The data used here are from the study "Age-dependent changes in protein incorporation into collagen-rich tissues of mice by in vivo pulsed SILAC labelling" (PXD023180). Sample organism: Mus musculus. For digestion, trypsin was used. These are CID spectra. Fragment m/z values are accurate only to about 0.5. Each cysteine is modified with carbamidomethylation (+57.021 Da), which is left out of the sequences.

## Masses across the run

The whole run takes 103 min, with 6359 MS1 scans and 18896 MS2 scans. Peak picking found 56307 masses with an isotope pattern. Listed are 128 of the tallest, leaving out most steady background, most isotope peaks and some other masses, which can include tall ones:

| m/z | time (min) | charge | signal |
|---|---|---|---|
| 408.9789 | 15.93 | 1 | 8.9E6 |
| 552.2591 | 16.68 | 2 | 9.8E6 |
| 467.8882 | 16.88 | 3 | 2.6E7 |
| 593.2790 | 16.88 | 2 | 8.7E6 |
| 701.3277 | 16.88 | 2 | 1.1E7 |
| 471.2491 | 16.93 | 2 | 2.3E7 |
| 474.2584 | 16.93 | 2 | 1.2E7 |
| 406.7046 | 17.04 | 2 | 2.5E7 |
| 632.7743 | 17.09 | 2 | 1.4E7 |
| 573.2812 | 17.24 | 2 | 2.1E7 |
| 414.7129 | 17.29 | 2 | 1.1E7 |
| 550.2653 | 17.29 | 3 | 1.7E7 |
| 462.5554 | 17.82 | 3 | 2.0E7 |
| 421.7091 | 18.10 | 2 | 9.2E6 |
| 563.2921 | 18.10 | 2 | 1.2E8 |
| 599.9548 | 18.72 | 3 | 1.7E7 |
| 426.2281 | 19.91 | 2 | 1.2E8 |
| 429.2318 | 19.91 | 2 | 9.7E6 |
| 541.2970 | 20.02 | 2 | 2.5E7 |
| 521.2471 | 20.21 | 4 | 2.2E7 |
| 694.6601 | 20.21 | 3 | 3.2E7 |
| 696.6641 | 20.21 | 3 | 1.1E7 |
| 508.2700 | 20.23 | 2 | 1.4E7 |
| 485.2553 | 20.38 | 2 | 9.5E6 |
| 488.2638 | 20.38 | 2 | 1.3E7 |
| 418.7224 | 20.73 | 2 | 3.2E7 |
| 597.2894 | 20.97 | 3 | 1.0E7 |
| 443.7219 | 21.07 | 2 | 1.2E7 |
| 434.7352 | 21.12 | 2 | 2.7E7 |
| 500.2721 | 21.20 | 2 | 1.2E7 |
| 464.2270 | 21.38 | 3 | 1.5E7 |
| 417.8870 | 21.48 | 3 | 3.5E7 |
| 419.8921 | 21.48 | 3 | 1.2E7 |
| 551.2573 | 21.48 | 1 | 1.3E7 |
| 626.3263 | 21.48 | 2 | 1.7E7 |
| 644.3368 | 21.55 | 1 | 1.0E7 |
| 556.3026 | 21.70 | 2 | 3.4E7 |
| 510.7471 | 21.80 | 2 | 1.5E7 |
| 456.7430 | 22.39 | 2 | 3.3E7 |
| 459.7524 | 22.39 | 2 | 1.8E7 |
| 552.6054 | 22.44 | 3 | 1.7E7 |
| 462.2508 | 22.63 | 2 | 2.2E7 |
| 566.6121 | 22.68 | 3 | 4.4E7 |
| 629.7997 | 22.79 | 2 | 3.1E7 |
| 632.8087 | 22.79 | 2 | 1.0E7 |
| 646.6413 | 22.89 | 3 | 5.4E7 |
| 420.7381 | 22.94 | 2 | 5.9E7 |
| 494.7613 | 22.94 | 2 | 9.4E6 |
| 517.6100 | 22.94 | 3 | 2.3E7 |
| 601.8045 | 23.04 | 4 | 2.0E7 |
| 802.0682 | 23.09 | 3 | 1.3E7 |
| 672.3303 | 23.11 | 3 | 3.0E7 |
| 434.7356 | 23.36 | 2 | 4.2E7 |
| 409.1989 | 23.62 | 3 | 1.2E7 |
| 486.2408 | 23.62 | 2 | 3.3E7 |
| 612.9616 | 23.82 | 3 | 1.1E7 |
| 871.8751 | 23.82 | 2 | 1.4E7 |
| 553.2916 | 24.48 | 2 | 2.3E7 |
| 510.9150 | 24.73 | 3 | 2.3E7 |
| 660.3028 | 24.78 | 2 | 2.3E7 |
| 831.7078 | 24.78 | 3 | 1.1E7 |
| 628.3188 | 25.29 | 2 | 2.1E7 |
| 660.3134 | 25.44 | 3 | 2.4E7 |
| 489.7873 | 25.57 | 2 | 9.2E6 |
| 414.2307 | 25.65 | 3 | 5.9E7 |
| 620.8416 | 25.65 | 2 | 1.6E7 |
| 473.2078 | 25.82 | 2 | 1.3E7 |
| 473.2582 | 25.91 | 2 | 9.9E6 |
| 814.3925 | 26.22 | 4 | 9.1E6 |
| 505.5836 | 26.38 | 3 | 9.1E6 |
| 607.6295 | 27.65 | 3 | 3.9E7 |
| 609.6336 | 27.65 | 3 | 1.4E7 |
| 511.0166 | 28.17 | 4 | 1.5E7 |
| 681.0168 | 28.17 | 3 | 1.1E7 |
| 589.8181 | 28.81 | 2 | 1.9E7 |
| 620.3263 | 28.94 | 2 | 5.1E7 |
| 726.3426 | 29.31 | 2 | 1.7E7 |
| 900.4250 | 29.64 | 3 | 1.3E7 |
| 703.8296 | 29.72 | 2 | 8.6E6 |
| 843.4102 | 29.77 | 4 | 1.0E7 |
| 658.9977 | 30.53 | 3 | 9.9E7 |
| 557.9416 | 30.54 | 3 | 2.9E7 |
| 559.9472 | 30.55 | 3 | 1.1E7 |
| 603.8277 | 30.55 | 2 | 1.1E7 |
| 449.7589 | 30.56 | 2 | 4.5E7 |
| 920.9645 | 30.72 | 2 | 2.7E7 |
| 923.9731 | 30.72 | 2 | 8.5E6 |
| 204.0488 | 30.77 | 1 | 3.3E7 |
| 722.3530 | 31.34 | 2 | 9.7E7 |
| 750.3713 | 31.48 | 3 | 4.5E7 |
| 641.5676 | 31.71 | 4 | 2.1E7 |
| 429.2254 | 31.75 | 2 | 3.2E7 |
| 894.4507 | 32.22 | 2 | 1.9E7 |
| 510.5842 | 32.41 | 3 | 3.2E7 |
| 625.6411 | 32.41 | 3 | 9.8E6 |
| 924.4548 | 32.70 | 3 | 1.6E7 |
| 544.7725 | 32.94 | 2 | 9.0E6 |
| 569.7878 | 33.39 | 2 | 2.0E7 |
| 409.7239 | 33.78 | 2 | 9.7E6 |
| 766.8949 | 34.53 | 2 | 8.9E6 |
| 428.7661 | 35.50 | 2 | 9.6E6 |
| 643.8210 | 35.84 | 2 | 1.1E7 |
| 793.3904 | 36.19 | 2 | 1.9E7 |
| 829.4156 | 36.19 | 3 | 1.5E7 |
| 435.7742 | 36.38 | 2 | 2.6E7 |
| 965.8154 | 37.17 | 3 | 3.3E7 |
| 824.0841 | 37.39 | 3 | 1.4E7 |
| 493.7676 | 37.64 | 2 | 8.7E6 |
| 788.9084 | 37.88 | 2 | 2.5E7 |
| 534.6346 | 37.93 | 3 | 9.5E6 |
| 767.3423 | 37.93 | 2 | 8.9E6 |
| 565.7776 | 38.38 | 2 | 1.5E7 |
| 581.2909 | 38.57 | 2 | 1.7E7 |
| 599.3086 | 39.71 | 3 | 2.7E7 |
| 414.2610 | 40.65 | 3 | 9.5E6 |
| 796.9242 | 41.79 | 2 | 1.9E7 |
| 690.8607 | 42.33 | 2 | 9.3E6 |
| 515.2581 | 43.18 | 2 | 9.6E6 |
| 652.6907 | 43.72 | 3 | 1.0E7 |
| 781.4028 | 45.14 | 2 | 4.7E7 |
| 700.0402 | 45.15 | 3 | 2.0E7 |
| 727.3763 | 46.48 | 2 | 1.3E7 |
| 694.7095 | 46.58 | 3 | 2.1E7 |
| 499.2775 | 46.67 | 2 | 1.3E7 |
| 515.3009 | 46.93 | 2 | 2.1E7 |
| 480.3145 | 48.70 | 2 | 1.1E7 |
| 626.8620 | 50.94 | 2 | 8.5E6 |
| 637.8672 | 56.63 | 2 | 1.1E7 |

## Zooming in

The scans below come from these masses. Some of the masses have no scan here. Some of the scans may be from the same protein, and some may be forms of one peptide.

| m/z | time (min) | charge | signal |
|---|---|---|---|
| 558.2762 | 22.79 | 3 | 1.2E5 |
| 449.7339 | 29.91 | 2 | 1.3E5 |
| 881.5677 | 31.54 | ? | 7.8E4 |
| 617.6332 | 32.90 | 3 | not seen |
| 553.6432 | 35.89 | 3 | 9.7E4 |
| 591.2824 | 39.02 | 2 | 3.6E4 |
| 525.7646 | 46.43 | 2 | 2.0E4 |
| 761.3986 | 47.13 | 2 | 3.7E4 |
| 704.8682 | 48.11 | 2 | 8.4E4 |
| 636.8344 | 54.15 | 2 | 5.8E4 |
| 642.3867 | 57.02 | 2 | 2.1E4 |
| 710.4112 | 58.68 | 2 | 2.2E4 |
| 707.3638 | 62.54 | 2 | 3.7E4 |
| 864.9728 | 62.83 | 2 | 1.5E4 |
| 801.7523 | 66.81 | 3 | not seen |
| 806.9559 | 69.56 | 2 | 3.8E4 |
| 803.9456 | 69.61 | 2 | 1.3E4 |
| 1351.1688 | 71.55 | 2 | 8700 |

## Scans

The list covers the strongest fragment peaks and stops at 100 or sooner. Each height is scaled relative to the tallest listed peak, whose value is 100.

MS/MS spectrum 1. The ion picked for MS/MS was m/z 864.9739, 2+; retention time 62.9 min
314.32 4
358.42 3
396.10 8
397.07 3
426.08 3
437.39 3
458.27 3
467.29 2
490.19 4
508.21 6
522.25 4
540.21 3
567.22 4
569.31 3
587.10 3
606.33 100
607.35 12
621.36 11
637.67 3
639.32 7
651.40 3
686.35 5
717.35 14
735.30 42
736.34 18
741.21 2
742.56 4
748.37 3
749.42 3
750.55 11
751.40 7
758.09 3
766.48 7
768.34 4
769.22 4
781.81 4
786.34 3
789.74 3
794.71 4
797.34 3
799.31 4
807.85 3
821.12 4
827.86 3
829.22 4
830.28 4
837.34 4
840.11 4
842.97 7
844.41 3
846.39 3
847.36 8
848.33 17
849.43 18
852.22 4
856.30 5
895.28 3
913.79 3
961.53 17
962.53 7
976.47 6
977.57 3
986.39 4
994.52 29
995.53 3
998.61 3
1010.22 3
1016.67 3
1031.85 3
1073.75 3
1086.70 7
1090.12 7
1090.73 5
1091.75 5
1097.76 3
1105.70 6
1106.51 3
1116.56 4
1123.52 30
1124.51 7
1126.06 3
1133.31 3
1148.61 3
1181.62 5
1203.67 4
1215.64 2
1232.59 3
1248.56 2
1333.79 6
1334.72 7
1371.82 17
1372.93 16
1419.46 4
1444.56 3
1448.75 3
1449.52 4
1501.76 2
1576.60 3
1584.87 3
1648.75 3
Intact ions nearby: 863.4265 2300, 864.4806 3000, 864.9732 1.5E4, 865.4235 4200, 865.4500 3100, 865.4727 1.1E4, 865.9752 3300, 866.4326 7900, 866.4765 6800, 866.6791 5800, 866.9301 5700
Annotation: 396.10 [y3], 606.33 [y5], 735.30 [y6], 848.33 [y7], 961.53 [y8], 1203.67 [y10], 1371.82 [y12], 686.35 [y12 2+], 639.32 [b6], 768.34 [b7], 994.52 [b9], 1123.52 [b10], 1333.79 [b12], 1448.75 [b13], 717.35 [y6-H2O], 508.21 [b5-H2O], 621.36 [b6-H2O], 976.47 [b9-H2O], 397.07 [y3 isotope], 607.35 [y5 isotope], 736.34 [y6 isotope], 962.53 [y8 isotope], 977.57 [b9-H2O isotope], 995.53 [b9 isotope], 1124.51 [b10 isotope], 1372.93 [y12 isotope]
Leading candidate: EVEPALELLEPIDQK(+6.02)
Probability: 99%
Protein: Rab GDP dissociation inhibitor alpha (Gdi1, P50396)

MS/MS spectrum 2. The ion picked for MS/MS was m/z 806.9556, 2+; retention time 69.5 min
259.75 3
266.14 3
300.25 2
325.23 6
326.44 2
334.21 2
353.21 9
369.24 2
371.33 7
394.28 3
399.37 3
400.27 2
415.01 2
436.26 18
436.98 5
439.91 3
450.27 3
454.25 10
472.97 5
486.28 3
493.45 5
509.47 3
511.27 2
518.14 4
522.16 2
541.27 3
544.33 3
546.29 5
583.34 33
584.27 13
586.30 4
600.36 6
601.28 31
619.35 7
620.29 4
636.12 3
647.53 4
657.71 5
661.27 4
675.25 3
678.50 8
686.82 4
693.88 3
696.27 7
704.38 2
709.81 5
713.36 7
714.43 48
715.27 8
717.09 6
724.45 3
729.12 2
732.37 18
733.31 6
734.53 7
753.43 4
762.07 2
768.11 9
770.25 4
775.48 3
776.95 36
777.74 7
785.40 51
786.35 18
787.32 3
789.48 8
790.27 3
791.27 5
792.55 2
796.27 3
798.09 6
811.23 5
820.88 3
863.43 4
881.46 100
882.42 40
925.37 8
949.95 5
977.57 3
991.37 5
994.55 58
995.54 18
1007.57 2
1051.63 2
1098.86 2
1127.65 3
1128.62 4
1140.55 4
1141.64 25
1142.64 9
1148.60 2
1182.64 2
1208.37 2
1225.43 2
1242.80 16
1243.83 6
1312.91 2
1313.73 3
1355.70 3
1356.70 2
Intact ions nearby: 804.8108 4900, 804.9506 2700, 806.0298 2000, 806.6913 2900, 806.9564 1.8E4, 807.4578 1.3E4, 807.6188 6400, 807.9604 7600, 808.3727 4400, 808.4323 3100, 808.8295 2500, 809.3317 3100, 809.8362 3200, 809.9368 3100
Annotation: 300.25 [y2], 399.37 [y3], 486.28 [y4], 600.36 [y5], 713.36 [y6], 881.46 [y8], 994.55 [y9], 1141.64 [y10], 1242.80 [y11], 1355.70 [y12], 619.35 [b5], 732.37 [b6], 1127.65 [b10], 1313.73 [b12], 863.43 [y8-H2O], 977.57 [y9-NH3], 353.21 [b3-H2O], 454.25 [b4-H2O], 601.28 [b5-H2O], 714.43 [b6-H2O], 785.40 [b7-H2O], 704.38 [a6], 733.31 [b6 isotope], 882.42 [y8 isotope], 1142.64 [y10 isotope], 1243.83 [y11 isotope], 1356.70 [y12 isotope]
Leading candidate: EQLTFLAPLNSVFK(+6.02)
Probability: 99%
Protein: Transforming growth factor-beta-induced protein ig-h3 (Tgfbi, P82198)

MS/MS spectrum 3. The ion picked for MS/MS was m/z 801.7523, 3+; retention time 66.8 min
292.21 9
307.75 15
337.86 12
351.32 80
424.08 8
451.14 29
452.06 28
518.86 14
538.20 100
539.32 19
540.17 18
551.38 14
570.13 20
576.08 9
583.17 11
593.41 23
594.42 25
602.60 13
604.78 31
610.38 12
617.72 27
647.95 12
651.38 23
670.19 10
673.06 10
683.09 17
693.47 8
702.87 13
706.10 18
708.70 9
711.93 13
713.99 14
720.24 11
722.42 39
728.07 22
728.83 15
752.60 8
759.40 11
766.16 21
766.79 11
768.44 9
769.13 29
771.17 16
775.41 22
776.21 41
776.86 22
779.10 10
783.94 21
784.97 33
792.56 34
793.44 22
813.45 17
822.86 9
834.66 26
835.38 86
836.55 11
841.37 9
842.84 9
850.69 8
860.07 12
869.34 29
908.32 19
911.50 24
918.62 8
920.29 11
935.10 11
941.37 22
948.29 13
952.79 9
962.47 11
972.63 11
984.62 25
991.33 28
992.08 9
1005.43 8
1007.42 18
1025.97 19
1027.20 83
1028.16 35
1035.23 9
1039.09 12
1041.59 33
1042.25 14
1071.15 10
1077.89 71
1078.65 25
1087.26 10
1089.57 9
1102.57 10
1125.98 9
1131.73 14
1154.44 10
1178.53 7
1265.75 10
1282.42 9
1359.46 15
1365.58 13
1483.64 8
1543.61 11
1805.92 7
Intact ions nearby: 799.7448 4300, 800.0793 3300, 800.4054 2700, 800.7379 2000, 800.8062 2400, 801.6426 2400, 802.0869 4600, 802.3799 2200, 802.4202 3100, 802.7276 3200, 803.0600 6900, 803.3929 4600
Annotation: 351.32 [y3], 593.41 [y5], 722.42 [y6], 835.38 [y7], 576.08 [y10 2+], 1265.75 [y11], 570.13 [b9 2+], 784.97 [b13 2+], 841.37 [b14 2+], 1027.20 [b17 2+], 1077.89 [b18 2+], 693.47 [b6-NH3], 836.55 [y7 isotope]
Leading candidate: K(+6.02)IIDSM(+15.99)EWLDDSIIEEITPK(+6.02)
Probability: 85%
Not ruled out: K(+6.02)IIDSMEW(+15.99)LDDSIIEEITPK(+6.02) [15%]
The fragments leave the site open.
Protein: Fatty acyl-CoA reductase 2 (Far2, Q7TNT2)

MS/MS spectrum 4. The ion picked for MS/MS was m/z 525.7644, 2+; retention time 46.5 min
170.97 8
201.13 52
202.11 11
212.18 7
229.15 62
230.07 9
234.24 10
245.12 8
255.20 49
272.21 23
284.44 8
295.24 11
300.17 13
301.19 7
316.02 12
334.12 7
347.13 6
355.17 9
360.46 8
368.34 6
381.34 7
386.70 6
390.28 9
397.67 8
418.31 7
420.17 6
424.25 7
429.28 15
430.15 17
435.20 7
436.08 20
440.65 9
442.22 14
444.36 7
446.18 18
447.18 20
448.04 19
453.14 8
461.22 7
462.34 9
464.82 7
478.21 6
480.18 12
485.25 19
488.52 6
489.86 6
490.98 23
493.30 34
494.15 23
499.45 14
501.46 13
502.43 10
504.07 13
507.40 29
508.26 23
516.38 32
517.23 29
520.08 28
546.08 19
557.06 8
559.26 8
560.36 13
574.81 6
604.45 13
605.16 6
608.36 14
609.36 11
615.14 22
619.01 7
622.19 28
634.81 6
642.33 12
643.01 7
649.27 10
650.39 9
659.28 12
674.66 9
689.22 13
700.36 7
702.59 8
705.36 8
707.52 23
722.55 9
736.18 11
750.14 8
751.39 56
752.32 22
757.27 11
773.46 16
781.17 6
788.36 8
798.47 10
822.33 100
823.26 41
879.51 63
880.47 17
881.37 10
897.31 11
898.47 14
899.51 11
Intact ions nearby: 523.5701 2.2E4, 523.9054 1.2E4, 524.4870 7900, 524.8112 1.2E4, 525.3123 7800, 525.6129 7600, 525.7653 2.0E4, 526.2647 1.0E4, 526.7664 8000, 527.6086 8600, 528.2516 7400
Annotation: 436.08 [y3], 507.40 [y4], 622.19 [y5], 751.39 [y6], 822.33 [y7], 229.15 [b2], 300.17 [b3], 429.28 [b4], 615.14 [b6], 898.47 [b8], 605.16 [y5-NH3], 201.13 [a2], 272.21 [a3], 516.38 [parent-H2O 2+], 752.32 [y6 isotope], 823.26 [y7 isotope]
Leading candidate: DLAEDAPWK(+6.02)
Probability: 99%
Protein: Filamin-A (Flna, Q8BTM8) (or a close relative)

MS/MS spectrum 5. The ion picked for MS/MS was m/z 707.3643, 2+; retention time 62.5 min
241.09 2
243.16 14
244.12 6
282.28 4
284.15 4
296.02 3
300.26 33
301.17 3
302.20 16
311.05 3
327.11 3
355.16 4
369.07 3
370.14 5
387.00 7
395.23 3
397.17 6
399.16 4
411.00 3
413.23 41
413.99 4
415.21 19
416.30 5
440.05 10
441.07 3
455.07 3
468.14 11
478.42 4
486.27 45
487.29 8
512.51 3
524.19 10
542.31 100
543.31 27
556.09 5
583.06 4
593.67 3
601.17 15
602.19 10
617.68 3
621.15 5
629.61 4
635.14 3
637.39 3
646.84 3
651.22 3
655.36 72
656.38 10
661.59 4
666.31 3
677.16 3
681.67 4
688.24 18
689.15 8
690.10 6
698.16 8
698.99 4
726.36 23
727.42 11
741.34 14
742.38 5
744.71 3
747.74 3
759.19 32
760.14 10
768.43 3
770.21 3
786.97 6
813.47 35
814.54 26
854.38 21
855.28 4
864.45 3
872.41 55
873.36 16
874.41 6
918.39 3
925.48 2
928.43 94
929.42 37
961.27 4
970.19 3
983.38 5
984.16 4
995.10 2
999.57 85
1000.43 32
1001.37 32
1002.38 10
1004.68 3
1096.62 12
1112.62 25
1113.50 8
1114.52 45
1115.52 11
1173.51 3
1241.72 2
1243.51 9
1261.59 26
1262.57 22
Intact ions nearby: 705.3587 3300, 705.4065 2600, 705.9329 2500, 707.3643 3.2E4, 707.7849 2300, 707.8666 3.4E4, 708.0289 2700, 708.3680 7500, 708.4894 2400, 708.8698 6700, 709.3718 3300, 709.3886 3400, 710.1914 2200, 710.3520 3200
Annotation: 300.26 [y2], 413.23 [y3], 542.31 [y4], 655.36 [y5], 726.36 [y6], 813.47 [y7], 928.43 [y8], 999.57 [y9], 1112.62 [y10], 1241.72 [y11], 302.20 [b3], 415.21 [b4], 486.27 [b5], 601.17 [b6], 688.24 [b7], 759.19 [b8], 872.41 [b9], 1114.52 [b11], 1261.59 [b12], 395.23 [y3-H2O], 637.39 [y5-H2O], 284.15 [b3-H2O], 397.17 [b4-H2O], 468.14 [b5-H2O], 741.34 [b8-H2O], 854.38 [b9-H2O], 983.38 [b10-H2O], 1243.51 [b12-H2O], 698.16 [parent-H2O 2+], 416.30 [b4 isotope], 487.29 [b5 isotope], 543.31 [y4 isotope], 656.38 [y5 isotope], 689.15 [b7 isotope], 727.42 [y6 isotope], 742.38 [b8-H2O isotope], 760.14 [b8 isotope], 855.28 [b9-H2O isotope], 873.36 [b9 isotope], 929.42 [y8 isotope], 1000.43 [y9 isotope], 1113.50 [y10 isotope], 1115.52 [b11 isotope], 1262.57 [b12 isotope]
Leading candidate: GDELADSALEIFK(+6.02)
Probability: 99%
Protein: Transforming growth factor-beta-induced protein ig-h3 (Tgfbi, P82198)

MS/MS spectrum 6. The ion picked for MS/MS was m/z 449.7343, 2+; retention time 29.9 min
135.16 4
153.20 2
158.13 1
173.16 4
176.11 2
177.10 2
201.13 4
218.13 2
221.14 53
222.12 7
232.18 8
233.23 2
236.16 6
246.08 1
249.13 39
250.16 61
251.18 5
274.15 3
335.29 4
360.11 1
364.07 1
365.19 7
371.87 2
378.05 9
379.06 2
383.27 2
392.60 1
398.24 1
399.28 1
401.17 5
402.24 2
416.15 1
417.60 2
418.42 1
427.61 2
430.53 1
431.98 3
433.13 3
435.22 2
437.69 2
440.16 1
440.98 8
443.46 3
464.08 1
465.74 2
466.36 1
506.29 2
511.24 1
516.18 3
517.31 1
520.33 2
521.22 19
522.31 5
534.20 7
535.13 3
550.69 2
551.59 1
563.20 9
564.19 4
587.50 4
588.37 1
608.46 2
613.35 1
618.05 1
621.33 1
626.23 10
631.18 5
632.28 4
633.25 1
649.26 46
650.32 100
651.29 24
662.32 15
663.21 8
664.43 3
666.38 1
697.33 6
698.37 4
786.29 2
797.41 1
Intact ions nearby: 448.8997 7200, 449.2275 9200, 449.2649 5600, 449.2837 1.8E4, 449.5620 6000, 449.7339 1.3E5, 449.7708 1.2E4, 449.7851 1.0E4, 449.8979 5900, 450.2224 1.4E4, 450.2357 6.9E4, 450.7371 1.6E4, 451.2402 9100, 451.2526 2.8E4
Annotation: 250.16 [y2], 365.19 [y3], 521.22 [y5], 650.32 [y6], 249.13 [b2], 378.05 [b3], 435.22 [b4], 534.20 [b5], 649.26 [b6], 135.16 [y1-H2O], 232.18 [y2-H2O], 516.18 [b5-H2O], 631.18 [b6-H2O], 221.14 [a2], 440.98 [parent-H2O 2+], 379.06 [b3 isotope], 517.31 [b5-H2O isotope], 522.31 [y5 isotope], 535.13 [b5 isotope], 651.29 [y6 isotope]
Leading candidate: TFEGVDPK(+6.02)
Probability: 99%
Protein: Rab GDP dissociation inhibitor beta (Gdi2, Q61598)

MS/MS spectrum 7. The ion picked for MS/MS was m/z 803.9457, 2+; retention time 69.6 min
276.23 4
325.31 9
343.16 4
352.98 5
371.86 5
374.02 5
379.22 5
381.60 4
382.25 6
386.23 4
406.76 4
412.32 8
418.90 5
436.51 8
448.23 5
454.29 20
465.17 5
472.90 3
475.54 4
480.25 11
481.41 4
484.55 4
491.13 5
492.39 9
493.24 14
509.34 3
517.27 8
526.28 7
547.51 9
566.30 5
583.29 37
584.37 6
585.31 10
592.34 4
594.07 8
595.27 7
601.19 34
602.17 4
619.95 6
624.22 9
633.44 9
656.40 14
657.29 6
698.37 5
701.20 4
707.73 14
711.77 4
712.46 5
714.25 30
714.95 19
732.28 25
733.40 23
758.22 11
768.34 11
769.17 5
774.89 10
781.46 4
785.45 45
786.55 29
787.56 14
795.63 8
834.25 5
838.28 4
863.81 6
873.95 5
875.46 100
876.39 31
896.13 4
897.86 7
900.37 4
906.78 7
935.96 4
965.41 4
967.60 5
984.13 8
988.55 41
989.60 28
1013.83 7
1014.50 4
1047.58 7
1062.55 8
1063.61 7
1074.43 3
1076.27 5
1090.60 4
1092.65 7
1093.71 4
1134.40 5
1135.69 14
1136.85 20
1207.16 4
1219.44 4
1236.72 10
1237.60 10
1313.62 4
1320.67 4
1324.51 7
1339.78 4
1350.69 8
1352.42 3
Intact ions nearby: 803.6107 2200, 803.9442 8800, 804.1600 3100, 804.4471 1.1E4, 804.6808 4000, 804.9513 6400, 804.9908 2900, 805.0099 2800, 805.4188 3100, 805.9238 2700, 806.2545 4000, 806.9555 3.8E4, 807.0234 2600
Compared with scan 2, the neutral mass is about 6.02 Da lighter. Recurring here: scan 2's b6 and b12. Shifted by that mass: that scan's y4 to 480.25, y8 to 875.46, y9 to 988.55, y10 to 1135.69, y11 to 1236.72.
Annotation: 480.25 [y4], 875.46 [y8], 988.55 [y9], 1135.69 [y10], 1236.72 [y11], 732.28 [b6], 900.37 [b8], 1313.62 [b12], 276.23 [y2-H2O], 454.29 [b4-H2O], 601.19 [b5-H2O], 714.25 [b6-H2O], 785.45 [b7-H2O], 343.16 [a3], 481.41 [y4 isotope], 786.55 [b7-H2O isotope], 876.39 [y8 isotope], 989.60 [y9 isotope]
Leading candidate: EQLTFLAPLNSVFK
Probability: 99%
Protein: Transforming growth factor-beta-induced protein ig-h3 (Tgfbi, P82198)

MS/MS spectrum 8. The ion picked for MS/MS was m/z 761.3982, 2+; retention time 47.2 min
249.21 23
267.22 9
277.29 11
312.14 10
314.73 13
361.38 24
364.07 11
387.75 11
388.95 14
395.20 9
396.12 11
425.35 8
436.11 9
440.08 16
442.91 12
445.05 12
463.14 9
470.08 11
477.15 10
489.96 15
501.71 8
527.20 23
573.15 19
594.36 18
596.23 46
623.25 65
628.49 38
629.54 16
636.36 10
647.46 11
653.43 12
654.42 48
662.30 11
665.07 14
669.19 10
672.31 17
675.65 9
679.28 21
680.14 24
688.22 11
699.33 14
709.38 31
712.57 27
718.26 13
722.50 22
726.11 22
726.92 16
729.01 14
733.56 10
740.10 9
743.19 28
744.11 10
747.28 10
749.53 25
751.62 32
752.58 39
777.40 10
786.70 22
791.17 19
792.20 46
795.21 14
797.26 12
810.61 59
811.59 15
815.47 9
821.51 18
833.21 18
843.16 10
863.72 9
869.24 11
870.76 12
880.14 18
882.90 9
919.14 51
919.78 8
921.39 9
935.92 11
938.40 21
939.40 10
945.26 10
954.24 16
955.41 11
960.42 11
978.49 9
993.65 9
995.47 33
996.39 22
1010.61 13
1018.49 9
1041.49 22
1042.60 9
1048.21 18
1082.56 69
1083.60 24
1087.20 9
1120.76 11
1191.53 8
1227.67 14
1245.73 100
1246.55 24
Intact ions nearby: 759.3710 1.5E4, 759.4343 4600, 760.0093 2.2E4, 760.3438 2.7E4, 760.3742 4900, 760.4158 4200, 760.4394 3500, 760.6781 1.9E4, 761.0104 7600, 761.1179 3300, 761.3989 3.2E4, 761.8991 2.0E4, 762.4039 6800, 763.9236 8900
Annotation: 267.22 [y3], 596.23 [y6], 709.38 [y7], 810.61 [y8], 938.40 [y9], 995.47 [y10], 1082.56 [y11], 1245.73 [y12], 623.25 [y12 2+], 277.29 [b2], 440.08 [b3], 527.20 [b4], 1041.49 [b9], 249.21 [a2 or y3-H2O], 752.58 [parent-H2O 2+], 811.59 [y8 isotope], 939.40 [y9 isotope], 996.39 [y10 isotope], 1042.60 [b9 isotope], 1083.60 [y11 isotope], 1246.55 [y12 isotope]
Leading candidate: YLYSGQTLDTLGGK(+6.02)
Probability: 99%
Protein: Transforming growth factor-beta-induced protein ig-h3 (Tgfbi, P82198)

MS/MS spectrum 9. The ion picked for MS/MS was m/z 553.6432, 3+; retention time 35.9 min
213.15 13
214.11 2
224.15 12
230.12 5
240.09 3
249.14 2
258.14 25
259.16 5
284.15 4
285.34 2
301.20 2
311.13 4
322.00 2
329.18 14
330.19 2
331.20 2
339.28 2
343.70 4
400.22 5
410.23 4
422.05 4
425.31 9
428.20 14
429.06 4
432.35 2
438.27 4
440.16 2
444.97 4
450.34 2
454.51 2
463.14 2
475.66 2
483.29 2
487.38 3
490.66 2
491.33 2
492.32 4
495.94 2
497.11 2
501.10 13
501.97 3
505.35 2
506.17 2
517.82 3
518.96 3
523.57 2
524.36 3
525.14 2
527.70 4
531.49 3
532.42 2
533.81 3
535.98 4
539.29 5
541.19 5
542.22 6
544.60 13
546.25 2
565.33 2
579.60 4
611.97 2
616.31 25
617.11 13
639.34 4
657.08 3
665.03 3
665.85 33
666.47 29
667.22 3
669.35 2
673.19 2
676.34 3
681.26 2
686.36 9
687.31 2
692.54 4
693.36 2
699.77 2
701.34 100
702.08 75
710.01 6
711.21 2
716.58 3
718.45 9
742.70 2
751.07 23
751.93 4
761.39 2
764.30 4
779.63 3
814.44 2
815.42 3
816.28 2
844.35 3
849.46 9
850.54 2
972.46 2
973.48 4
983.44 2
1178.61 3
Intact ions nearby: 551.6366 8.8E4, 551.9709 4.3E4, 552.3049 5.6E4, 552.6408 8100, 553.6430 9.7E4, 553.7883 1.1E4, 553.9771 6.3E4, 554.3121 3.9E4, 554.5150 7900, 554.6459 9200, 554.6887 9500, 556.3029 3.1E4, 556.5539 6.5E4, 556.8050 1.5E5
Annotation: 224.15 [y2], 438.27 [y4], 539.29 [y5], 686.36 [y6], 815.42 [y7], 983.44 [y9], 492.32 [y9 2+], 616.31 [y11 2+], 665.85 [y12 2+], 701.34 [y13 2+], 751.07 [y14 2+], 501.10 [y14 3+], 258.14 [b3], 329.18 [b4], 428.20 [b5], 542.22 [b6], 676.34 [b7], 973.48 [b10], 718.45 [b14 2+], 669.35 [y6-NH3], 240.09 [b3-H2O], 311.13 [b4-H2O], 410.23 [b5-H2O], 230.12 [a3], 429.06 [b5 isotope], 687.31 [y6 isotope]
Leading candidate: TGVAVNK(+6.02)PAEFTVDAK(+6.02)
Probability: 99%
Protein: Filamin-A (Flna, Q8BTM8)

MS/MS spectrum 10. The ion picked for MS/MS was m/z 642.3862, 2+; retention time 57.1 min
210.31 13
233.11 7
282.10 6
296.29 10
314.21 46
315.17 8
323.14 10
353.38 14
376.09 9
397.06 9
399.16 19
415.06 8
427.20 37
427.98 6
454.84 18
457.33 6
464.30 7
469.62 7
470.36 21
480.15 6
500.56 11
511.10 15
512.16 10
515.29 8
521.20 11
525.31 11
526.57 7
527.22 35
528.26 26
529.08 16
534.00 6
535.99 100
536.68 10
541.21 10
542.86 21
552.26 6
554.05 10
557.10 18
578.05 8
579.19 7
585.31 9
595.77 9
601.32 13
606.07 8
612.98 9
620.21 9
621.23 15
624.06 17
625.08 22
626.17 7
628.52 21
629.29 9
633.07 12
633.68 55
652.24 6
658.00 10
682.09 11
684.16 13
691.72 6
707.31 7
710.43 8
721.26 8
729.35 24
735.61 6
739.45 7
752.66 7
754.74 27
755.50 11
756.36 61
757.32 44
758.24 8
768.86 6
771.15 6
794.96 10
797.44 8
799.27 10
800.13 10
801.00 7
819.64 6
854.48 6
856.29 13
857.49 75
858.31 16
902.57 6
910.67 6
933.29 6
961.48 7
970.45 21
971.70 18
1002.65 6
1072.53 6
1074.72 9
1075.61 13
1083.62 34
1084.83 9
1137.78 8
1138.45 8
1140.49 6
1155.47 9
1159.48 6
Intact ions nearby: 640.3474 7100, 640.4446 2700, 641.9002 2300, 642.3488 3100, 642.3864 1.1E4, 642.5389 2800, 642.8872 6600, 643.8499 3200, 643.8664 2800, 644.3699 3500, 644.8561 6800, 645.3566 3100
Annotation: 323.14 [y3], 470.36 [y4], 527.22 [y5], 756.36 [y8], 857.49 [y9], 970.45 [y10], 1083.62 [y11], 314.21 [b3], 427.20 [b4], 528.26 [b5], 585.31 [b6], 961.48 [b10], 399.16 [a4], 633.68 [parent-H2O 2+], 858.31 [y9 isotope]
Leading candidate: SILITGATGFLGK(+6.02)
Probability: 99%
Protein: Fatty acyl-CoA reductase 2 (Far2, Q7TNT2)

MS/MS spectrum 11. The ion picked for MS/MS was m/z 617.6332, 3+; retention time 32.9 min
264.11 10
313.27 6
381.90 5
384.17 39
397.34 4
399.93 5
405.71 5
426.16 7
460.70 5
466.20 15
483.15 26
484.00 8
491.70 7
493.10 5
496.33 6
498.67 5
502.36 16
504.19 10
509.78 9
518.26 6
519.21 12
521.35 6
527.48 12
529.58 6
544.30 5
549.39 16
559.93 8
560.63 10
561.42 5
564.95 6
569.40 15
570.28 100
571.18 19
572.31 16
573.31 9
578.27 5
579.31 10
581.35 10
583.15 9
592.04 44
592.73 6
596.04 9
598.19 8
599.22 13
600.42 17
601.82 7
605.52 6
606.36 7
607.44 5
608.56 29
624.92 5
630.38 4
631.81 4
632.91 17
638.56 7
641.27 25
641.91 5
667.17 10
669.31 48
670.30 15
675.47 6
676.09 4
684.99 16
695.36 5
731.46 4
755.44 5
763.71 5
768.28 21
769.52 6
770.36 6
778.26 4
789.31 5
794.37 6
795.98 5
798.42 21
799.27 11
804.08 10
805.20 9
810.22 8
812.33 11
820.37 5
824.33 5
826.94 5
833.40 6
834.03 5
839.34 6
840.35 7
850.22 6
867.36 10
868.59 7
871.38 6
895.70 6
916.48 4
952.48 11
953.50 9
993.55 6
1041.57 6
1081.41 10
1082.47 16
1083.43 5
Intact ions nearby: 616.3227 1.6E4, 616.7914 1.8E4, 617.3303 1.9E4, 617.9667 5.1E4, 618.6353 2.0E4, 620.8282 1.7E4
Annotation: 384.17 [y3], 483.15 [y4], 570.28 [y5], 669.31 [y6], 798.42 [y7], 1041.57 [y10], 521.35 [y10 2+], 833.40 [y15 2+], 583.15 [b5], 810.22 [b7], 867.36 [b8], 527.48 [b10 2+], 592.04 [b11 2+], 641.27 [b12 2+], 684.99 [b13 2+], 466.20 [y4-NH3], 484.00 [y4 isotope], 571.18 [y5 isotope], 670.30 [y6 isotope], 799.27 [y7 isotope]
Leading candidate: ANLM(+15.99)HNLGGEEVSVACK(+6.02)
Probability: 95%
Protein: Alpha-2-HS-glycoprotein (Ahsg, P29699)

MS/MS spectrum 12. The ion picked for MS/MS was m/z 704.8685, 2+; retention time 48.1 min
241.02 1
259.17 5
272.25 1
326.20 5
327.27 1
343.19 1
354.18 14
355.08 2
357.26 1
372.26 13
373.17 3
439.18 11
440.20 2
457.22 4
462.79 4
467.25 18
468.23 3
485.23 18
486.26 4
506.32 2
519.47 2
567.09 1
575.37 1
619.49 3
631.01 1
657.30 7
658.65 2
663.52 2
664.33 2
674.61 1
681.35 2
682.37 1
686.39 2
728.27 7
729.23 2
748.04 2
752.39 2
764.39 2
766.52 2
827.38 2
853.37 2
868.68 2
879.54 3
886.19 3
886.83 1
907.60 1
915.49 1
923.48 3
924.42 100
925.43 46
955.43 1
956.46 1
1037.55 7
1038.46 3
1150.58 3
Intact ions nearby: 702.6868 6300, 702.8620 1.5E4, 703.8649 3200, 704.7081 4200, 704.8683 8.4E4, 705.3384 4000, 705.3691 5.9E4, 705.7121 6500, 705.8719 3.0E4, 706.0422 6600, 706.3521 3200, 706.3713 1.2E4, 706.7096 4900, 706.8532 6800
Annotation: 657.30 [y5], 728.27 [y6], 924.42 [y8], 462.79 [y8 2+], 1037.55 [y9], 1150.58 [y10], 259.17 [b2], 372.26 [b3], 485.23 [b4], 354.18 [b3-H2O], 467.25 [b4-H2O], 457.22 [a4], 373.17 [b3 isotope], 486.26 [b4 isotope], 729.23 [y6 isotope], 925.43 [y8 isotope], 1038.46 [y9 isotope]
Leading candidate: EEIIPVAPEYDK(+6.02)
Probability: 99%
Protein: Medium-chain specific acyl-CoA dehydrogenase, mitochondrial (Acadm, P45952)

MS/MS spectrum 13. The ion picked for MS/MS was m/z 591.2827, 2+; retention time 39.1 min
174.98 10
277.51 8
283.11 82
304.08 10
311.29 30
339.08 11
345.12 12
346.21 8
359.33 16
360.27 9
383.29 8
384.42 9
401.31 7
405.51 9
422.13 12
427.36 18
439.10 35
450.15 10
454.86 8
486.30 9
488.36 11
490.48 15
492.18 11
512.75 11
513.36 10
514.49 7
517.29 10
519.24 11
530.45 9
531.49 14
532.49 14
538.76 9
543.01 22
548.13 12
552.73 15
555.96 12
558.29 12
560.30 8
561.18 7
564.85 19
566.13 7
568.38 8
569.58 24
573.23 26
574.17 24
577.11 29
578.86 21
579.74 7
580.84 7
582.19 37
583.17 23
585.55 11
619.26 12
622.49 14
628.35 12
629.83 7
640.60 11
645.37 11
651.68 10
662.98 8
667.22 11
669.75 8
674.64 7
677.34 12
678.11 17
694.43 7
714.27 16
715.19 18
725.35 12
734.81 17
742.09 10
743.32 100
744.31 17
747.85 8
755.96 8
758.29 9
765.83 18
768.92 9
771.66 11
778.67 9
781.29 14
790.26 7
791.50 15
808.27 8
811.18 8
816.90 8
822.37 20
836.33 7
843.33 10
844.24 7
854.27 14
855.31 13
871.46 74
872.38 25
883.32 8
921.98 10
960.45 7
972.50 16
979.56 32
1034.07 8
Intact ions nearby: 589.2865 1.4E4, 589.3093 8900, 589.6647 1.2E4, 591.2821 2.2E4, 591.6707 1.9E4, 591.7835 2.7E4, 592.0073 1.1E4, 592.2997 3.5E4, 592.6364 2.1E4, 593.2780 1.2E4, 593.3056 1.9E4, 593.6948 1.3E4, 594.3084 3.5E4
Annotation: 339.08 [y3], 743.32 [y6], 871.46 [y7], 311.29 [b2], 439.10 [b3], 714.27 [b5], 843.33 [b6], 972.50 [b7], 422.13 [b3-NH3], 568.38 [b4-H2O], 283.11 [a2], 582.19 [parent-H2O 2+], 744.31 [y6 isotope], 872.38 [y7 isotope]
Leading candidate: YFQFQEEGK(+6.02)
Probability: 95%
Protein: Actin-related protein 2/3 complex subunit 2 (Arpc2, Q9CVB6)

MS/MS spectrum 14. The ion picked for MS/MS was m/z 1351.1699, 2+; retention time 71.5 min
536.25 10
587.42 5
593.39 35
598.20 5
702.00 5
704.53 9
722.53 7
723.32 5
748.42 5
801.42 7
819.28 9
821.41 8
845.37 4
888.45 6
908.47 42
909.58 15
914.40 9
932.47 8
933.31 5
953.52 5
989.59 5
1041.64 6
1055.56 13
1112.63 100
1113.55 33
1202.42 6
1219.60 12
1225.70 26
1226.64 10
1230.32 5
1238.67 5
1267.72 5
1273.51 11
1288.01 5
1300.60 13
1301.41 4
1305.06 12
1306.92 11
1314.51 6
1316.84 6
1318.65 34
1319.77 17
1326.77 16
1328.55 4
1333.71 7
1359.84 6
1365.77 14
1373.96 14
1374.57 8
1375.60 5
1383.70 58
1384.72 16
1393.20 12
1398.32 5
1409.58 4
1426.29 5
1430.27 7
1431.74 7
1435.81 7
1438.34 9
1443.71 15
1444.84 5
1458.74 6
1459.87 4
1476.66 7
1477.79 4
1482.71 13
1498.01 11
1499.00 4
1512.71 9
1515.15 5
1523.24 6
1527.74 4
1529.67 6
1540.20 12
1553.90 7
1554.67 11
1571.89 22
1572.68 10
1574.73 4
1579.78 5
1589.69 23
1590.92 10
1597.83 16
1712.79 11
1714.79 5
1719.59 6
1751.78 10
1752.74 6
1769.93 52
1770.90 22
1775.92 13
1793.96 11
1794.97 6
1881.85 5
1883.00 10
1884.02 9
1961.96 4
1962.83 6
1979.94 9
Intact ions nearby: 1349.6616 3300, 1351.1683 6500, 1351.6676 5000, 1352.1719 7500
Annotation: 536.25 [y5], 593.39 [y6], 722.53 [y7], 821.41 [y8], 908.47 [y9], 1055.56 [y10], 1112.63 [y11], 1225.70 [y12], 1326.77 [y13], 1383.70 [y14], 1482.71 [y15], 1597.83 [y16], 1712.79 [y17], 1769.93 [y18], 1883.00 [y19], 748.42 [b7], 819.28 [b8], 932.47 [b9], 989.59 [b10], 1219.60 [b12], 1318.65 [b13], 1476.66 [b15], 1589.69 [b16], 1793.96 [b18], 1979.94 [b20], 1365.77 [y14-H2O], 1579.78 [y16-H2O], 801.42 [b8-H2O], 914.40 [b9-H2O], 1300.60 [b13-H2O], 1458.74 [b15-H2O], 1775.92 [b18-H2O], 1961.96 [b20-H2O], 909.58 [y9 isotope], 933.31 [b9 isotope], 1113.55 [y11 isotope], 1226.64 [y12 isotope], 1301.41 [b13-H2O isotope], 1319.77 [b13 isotope], 1384.72 [y14 isotope], 1459.87 [b15-H2O isotope], 1477.79 [b15 isotope], 1770.90 [y18 isotope], 1794.97 [b18 isotope], 1884.02 [y19 isotope]
Leading candidate: SADFVVEAIGDDVGTLGFSVEGPSQAK(+6.02)
Probability: 99%
Protein: Filamin-A (Flna, Q8BTM8)

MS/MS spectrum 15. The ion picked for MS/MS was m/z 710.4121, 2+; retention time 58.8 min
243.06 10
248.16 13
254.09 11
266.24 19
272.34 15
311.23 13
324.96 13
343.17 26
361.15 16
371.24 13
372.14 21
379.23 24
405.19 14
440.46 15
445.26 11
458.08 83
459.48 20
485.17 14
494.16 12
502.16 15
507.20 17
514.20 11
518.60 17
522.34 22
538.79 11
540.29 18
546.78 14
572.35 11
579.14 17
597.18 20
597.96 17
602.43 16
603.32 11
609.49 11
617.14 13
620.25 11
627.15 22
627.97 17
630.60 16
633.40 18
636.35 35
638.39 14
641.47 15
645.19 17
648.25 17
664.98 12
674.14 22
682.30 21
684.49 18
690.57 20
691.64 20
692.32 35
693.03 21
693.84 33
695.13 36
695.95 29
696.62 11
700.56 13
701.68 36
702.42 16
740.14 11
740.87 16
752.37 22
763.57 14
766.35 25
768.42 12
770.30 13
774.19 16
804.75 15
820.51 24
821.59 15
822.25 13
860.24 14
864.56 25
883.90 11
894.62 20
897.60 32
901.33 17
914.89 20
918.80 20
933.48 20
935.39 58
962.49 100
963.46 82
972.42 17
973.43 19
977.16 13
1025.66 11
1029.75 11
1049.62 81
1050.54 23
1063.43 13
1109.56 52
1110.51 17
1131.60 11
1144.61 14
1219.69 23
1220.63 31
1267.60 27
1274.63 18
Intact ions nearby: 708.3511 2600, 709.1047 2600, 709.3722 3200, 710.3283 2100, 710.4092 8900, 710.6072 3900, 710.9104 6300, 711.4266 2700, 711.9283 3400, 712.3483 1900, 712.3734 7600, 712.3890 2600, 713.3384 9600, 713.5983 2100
Annotation: 266.24 [y2], 379.23 [y3], 507.20 [y4], 636.35 [y5], 820.51 [y7], 935.39 [y8], 1049.62 [y9], 1219.69 [y11], 371.24 [b4], 485.17 [b5], 1267.60 [b12], 248.16 [y2-H2O], 1131.60 [y10-NH3], 254.09 [b3-H2O], 766.35 [b8-H2O], 343.17 [a4], 701.68 [parent-H2O 2+], 821.59 [y7 isotope], 1050.54 [y9 isotope]
Leading candidate: VTAVNDIAEQLLK(+6.02)
Probability: 99%
Protein: Spectrin beta chain (Sptbn2, Q68FG2)

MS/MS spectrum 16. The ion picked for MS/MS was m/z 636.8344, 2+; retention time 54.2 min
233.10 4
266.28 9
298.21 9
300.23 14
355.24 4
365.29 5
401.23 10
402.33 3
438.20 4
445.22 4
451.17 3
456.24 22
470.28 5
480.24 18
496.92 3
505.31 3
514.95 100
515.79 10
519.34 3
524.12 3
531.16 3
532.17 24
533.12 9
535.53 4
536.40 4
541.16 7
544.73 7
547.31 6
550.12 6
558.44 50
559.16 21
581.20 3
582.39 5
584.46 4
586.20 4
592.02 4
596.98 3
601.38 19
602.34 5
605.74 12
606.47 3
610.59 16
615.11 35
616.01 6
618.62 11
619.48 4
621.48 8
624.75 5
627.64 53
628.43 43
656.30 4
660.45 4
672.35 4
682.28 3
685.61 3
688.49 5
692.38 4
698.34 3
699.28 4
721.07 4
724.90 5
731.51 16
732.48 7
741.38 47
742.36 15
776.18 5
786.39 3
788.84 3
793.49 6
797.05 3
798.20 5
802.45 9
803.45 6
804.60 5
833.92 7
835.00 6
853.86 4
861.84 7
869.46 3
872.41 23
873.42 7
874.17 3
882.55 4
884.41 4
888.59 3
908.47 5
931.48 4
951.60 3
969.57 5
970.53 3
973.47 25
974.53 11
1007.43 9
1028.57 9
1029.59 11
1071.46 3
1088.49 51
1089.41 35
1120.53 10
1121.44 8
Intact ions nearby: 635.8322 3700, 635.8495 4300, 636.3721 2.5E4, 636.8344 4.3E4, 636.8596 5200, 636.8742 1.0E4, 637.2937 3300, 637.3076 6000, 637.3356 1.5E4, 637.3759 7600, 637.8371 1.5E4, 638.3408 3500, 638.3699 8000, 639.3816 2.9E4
Annotation: 266.28 [y2], 365.29 [y3], 480.24 [y4], 741.38 [y6], 872.41 [y7], 973.47 [y8], 1088.49 [y9], 601.38 [y10 2+], 300.23 [b3], 401.23 [b4], 532.17 [b5], 908.47 [b8], 1007.43 [b9], 1120.53 [b10], 1071.46 [y9-NH3], 627.64 [parent-H2O 2+], 402.33 [b4 isotope], 533.12 [b5 isotope], 742.36 [y6 isotope], 873.42 [y7 isotope], 974.53 [y8 isotope], 1089.41 [y9 isotope], 1121.44 [b10 isotope]
Leading candidate: ALDTMNFDVIK(+6.02)
Probability: 99%
Protein: Polyadenylate-binding protein 1 (Pabpc1, P29341)

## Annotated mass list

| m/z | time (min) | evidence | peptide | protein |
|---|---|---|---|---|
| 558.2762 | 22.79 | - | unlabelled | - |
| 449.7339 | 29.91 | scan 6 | TFEGVDPK(+6.02) | Gdi2 |
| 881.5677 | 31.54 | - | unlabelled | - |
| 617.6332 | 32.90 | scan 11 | ANLM(+15.99)HNLGGEEVSVACK(+6.02) | Ahsg |
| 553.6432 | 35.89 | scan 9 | TGVAVNK(+6.02)PAEFTVDAK(+6.02) | Flna |
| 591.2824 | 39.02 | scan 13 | YFQFQEEGK(+6.02) | Arpc2 |
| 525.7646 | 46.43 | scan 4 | DLAEDAPWK(+6.02) | Flna (or a close relative) |
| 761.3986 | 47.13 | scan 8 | YLYSGQTLDTLGGK(+6.02) | Tgfbi |
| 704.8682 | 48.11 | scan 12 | EEIIPVAPEYDK(+6.02) | Acadm |
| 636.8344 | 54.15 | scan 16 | ALDTMNFDVIK(+6.02) | Pabpc1 |
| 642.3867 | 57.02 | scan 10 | SILITGATGFLGK(+6.02) | Far2 |
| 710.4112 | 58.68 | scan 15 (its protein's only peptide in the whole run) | VTAVNDIAEQLLK(+6.02) | Sptbn2 (rests on one peptide) |
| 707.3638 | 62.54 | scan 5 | GDELADSALEIFK(+6.02) | Tgfbi |
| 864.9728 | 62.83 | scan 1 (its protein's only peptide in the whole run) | EVEPALELLEPIDQK(+6.02) | Gdi1 (rests on one peptide) |
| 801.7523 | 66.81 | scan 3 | K(+6.02)IIDSM(+15.99)EWLDDSIIEEITPK(+6.02) (site uncertain) | Far2 |
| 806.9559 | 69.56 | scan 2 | EQLTFLAPLNSVFK(+6.02) | Tgfbi |
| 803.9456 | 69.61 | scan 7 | EQLTFLAPLNSVFK | Tgfbi |
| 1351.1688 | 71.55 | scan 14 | SADFVVEAIGDDVGTLGFSVEGPSQAK(+6.02) | Flna |

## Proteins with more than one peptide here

- Scans 2, 5, 7 and 8: 3 peptides of Transforming growth factor-beta-induced protein ig-h3 (Tgfbi, P82198). These scans cover residues 408-421, 448-461 and 643-655 of its 683 residues.
- Scans 3 and 10: 2 peptides of Fatty acyl-CoA reductase 2 (Far2, Q7TNT2). These scans cover residues 12-24 and 176-195 of its 515 residues.
- Scans 4, 9 and 14: 3 peptides of Filamin-A (Flna, Q8BTM8). These scans cover residues 34-42, 594-620 and 685-700 of its 2647 residues. 1 of the peptides could also come from a close relative.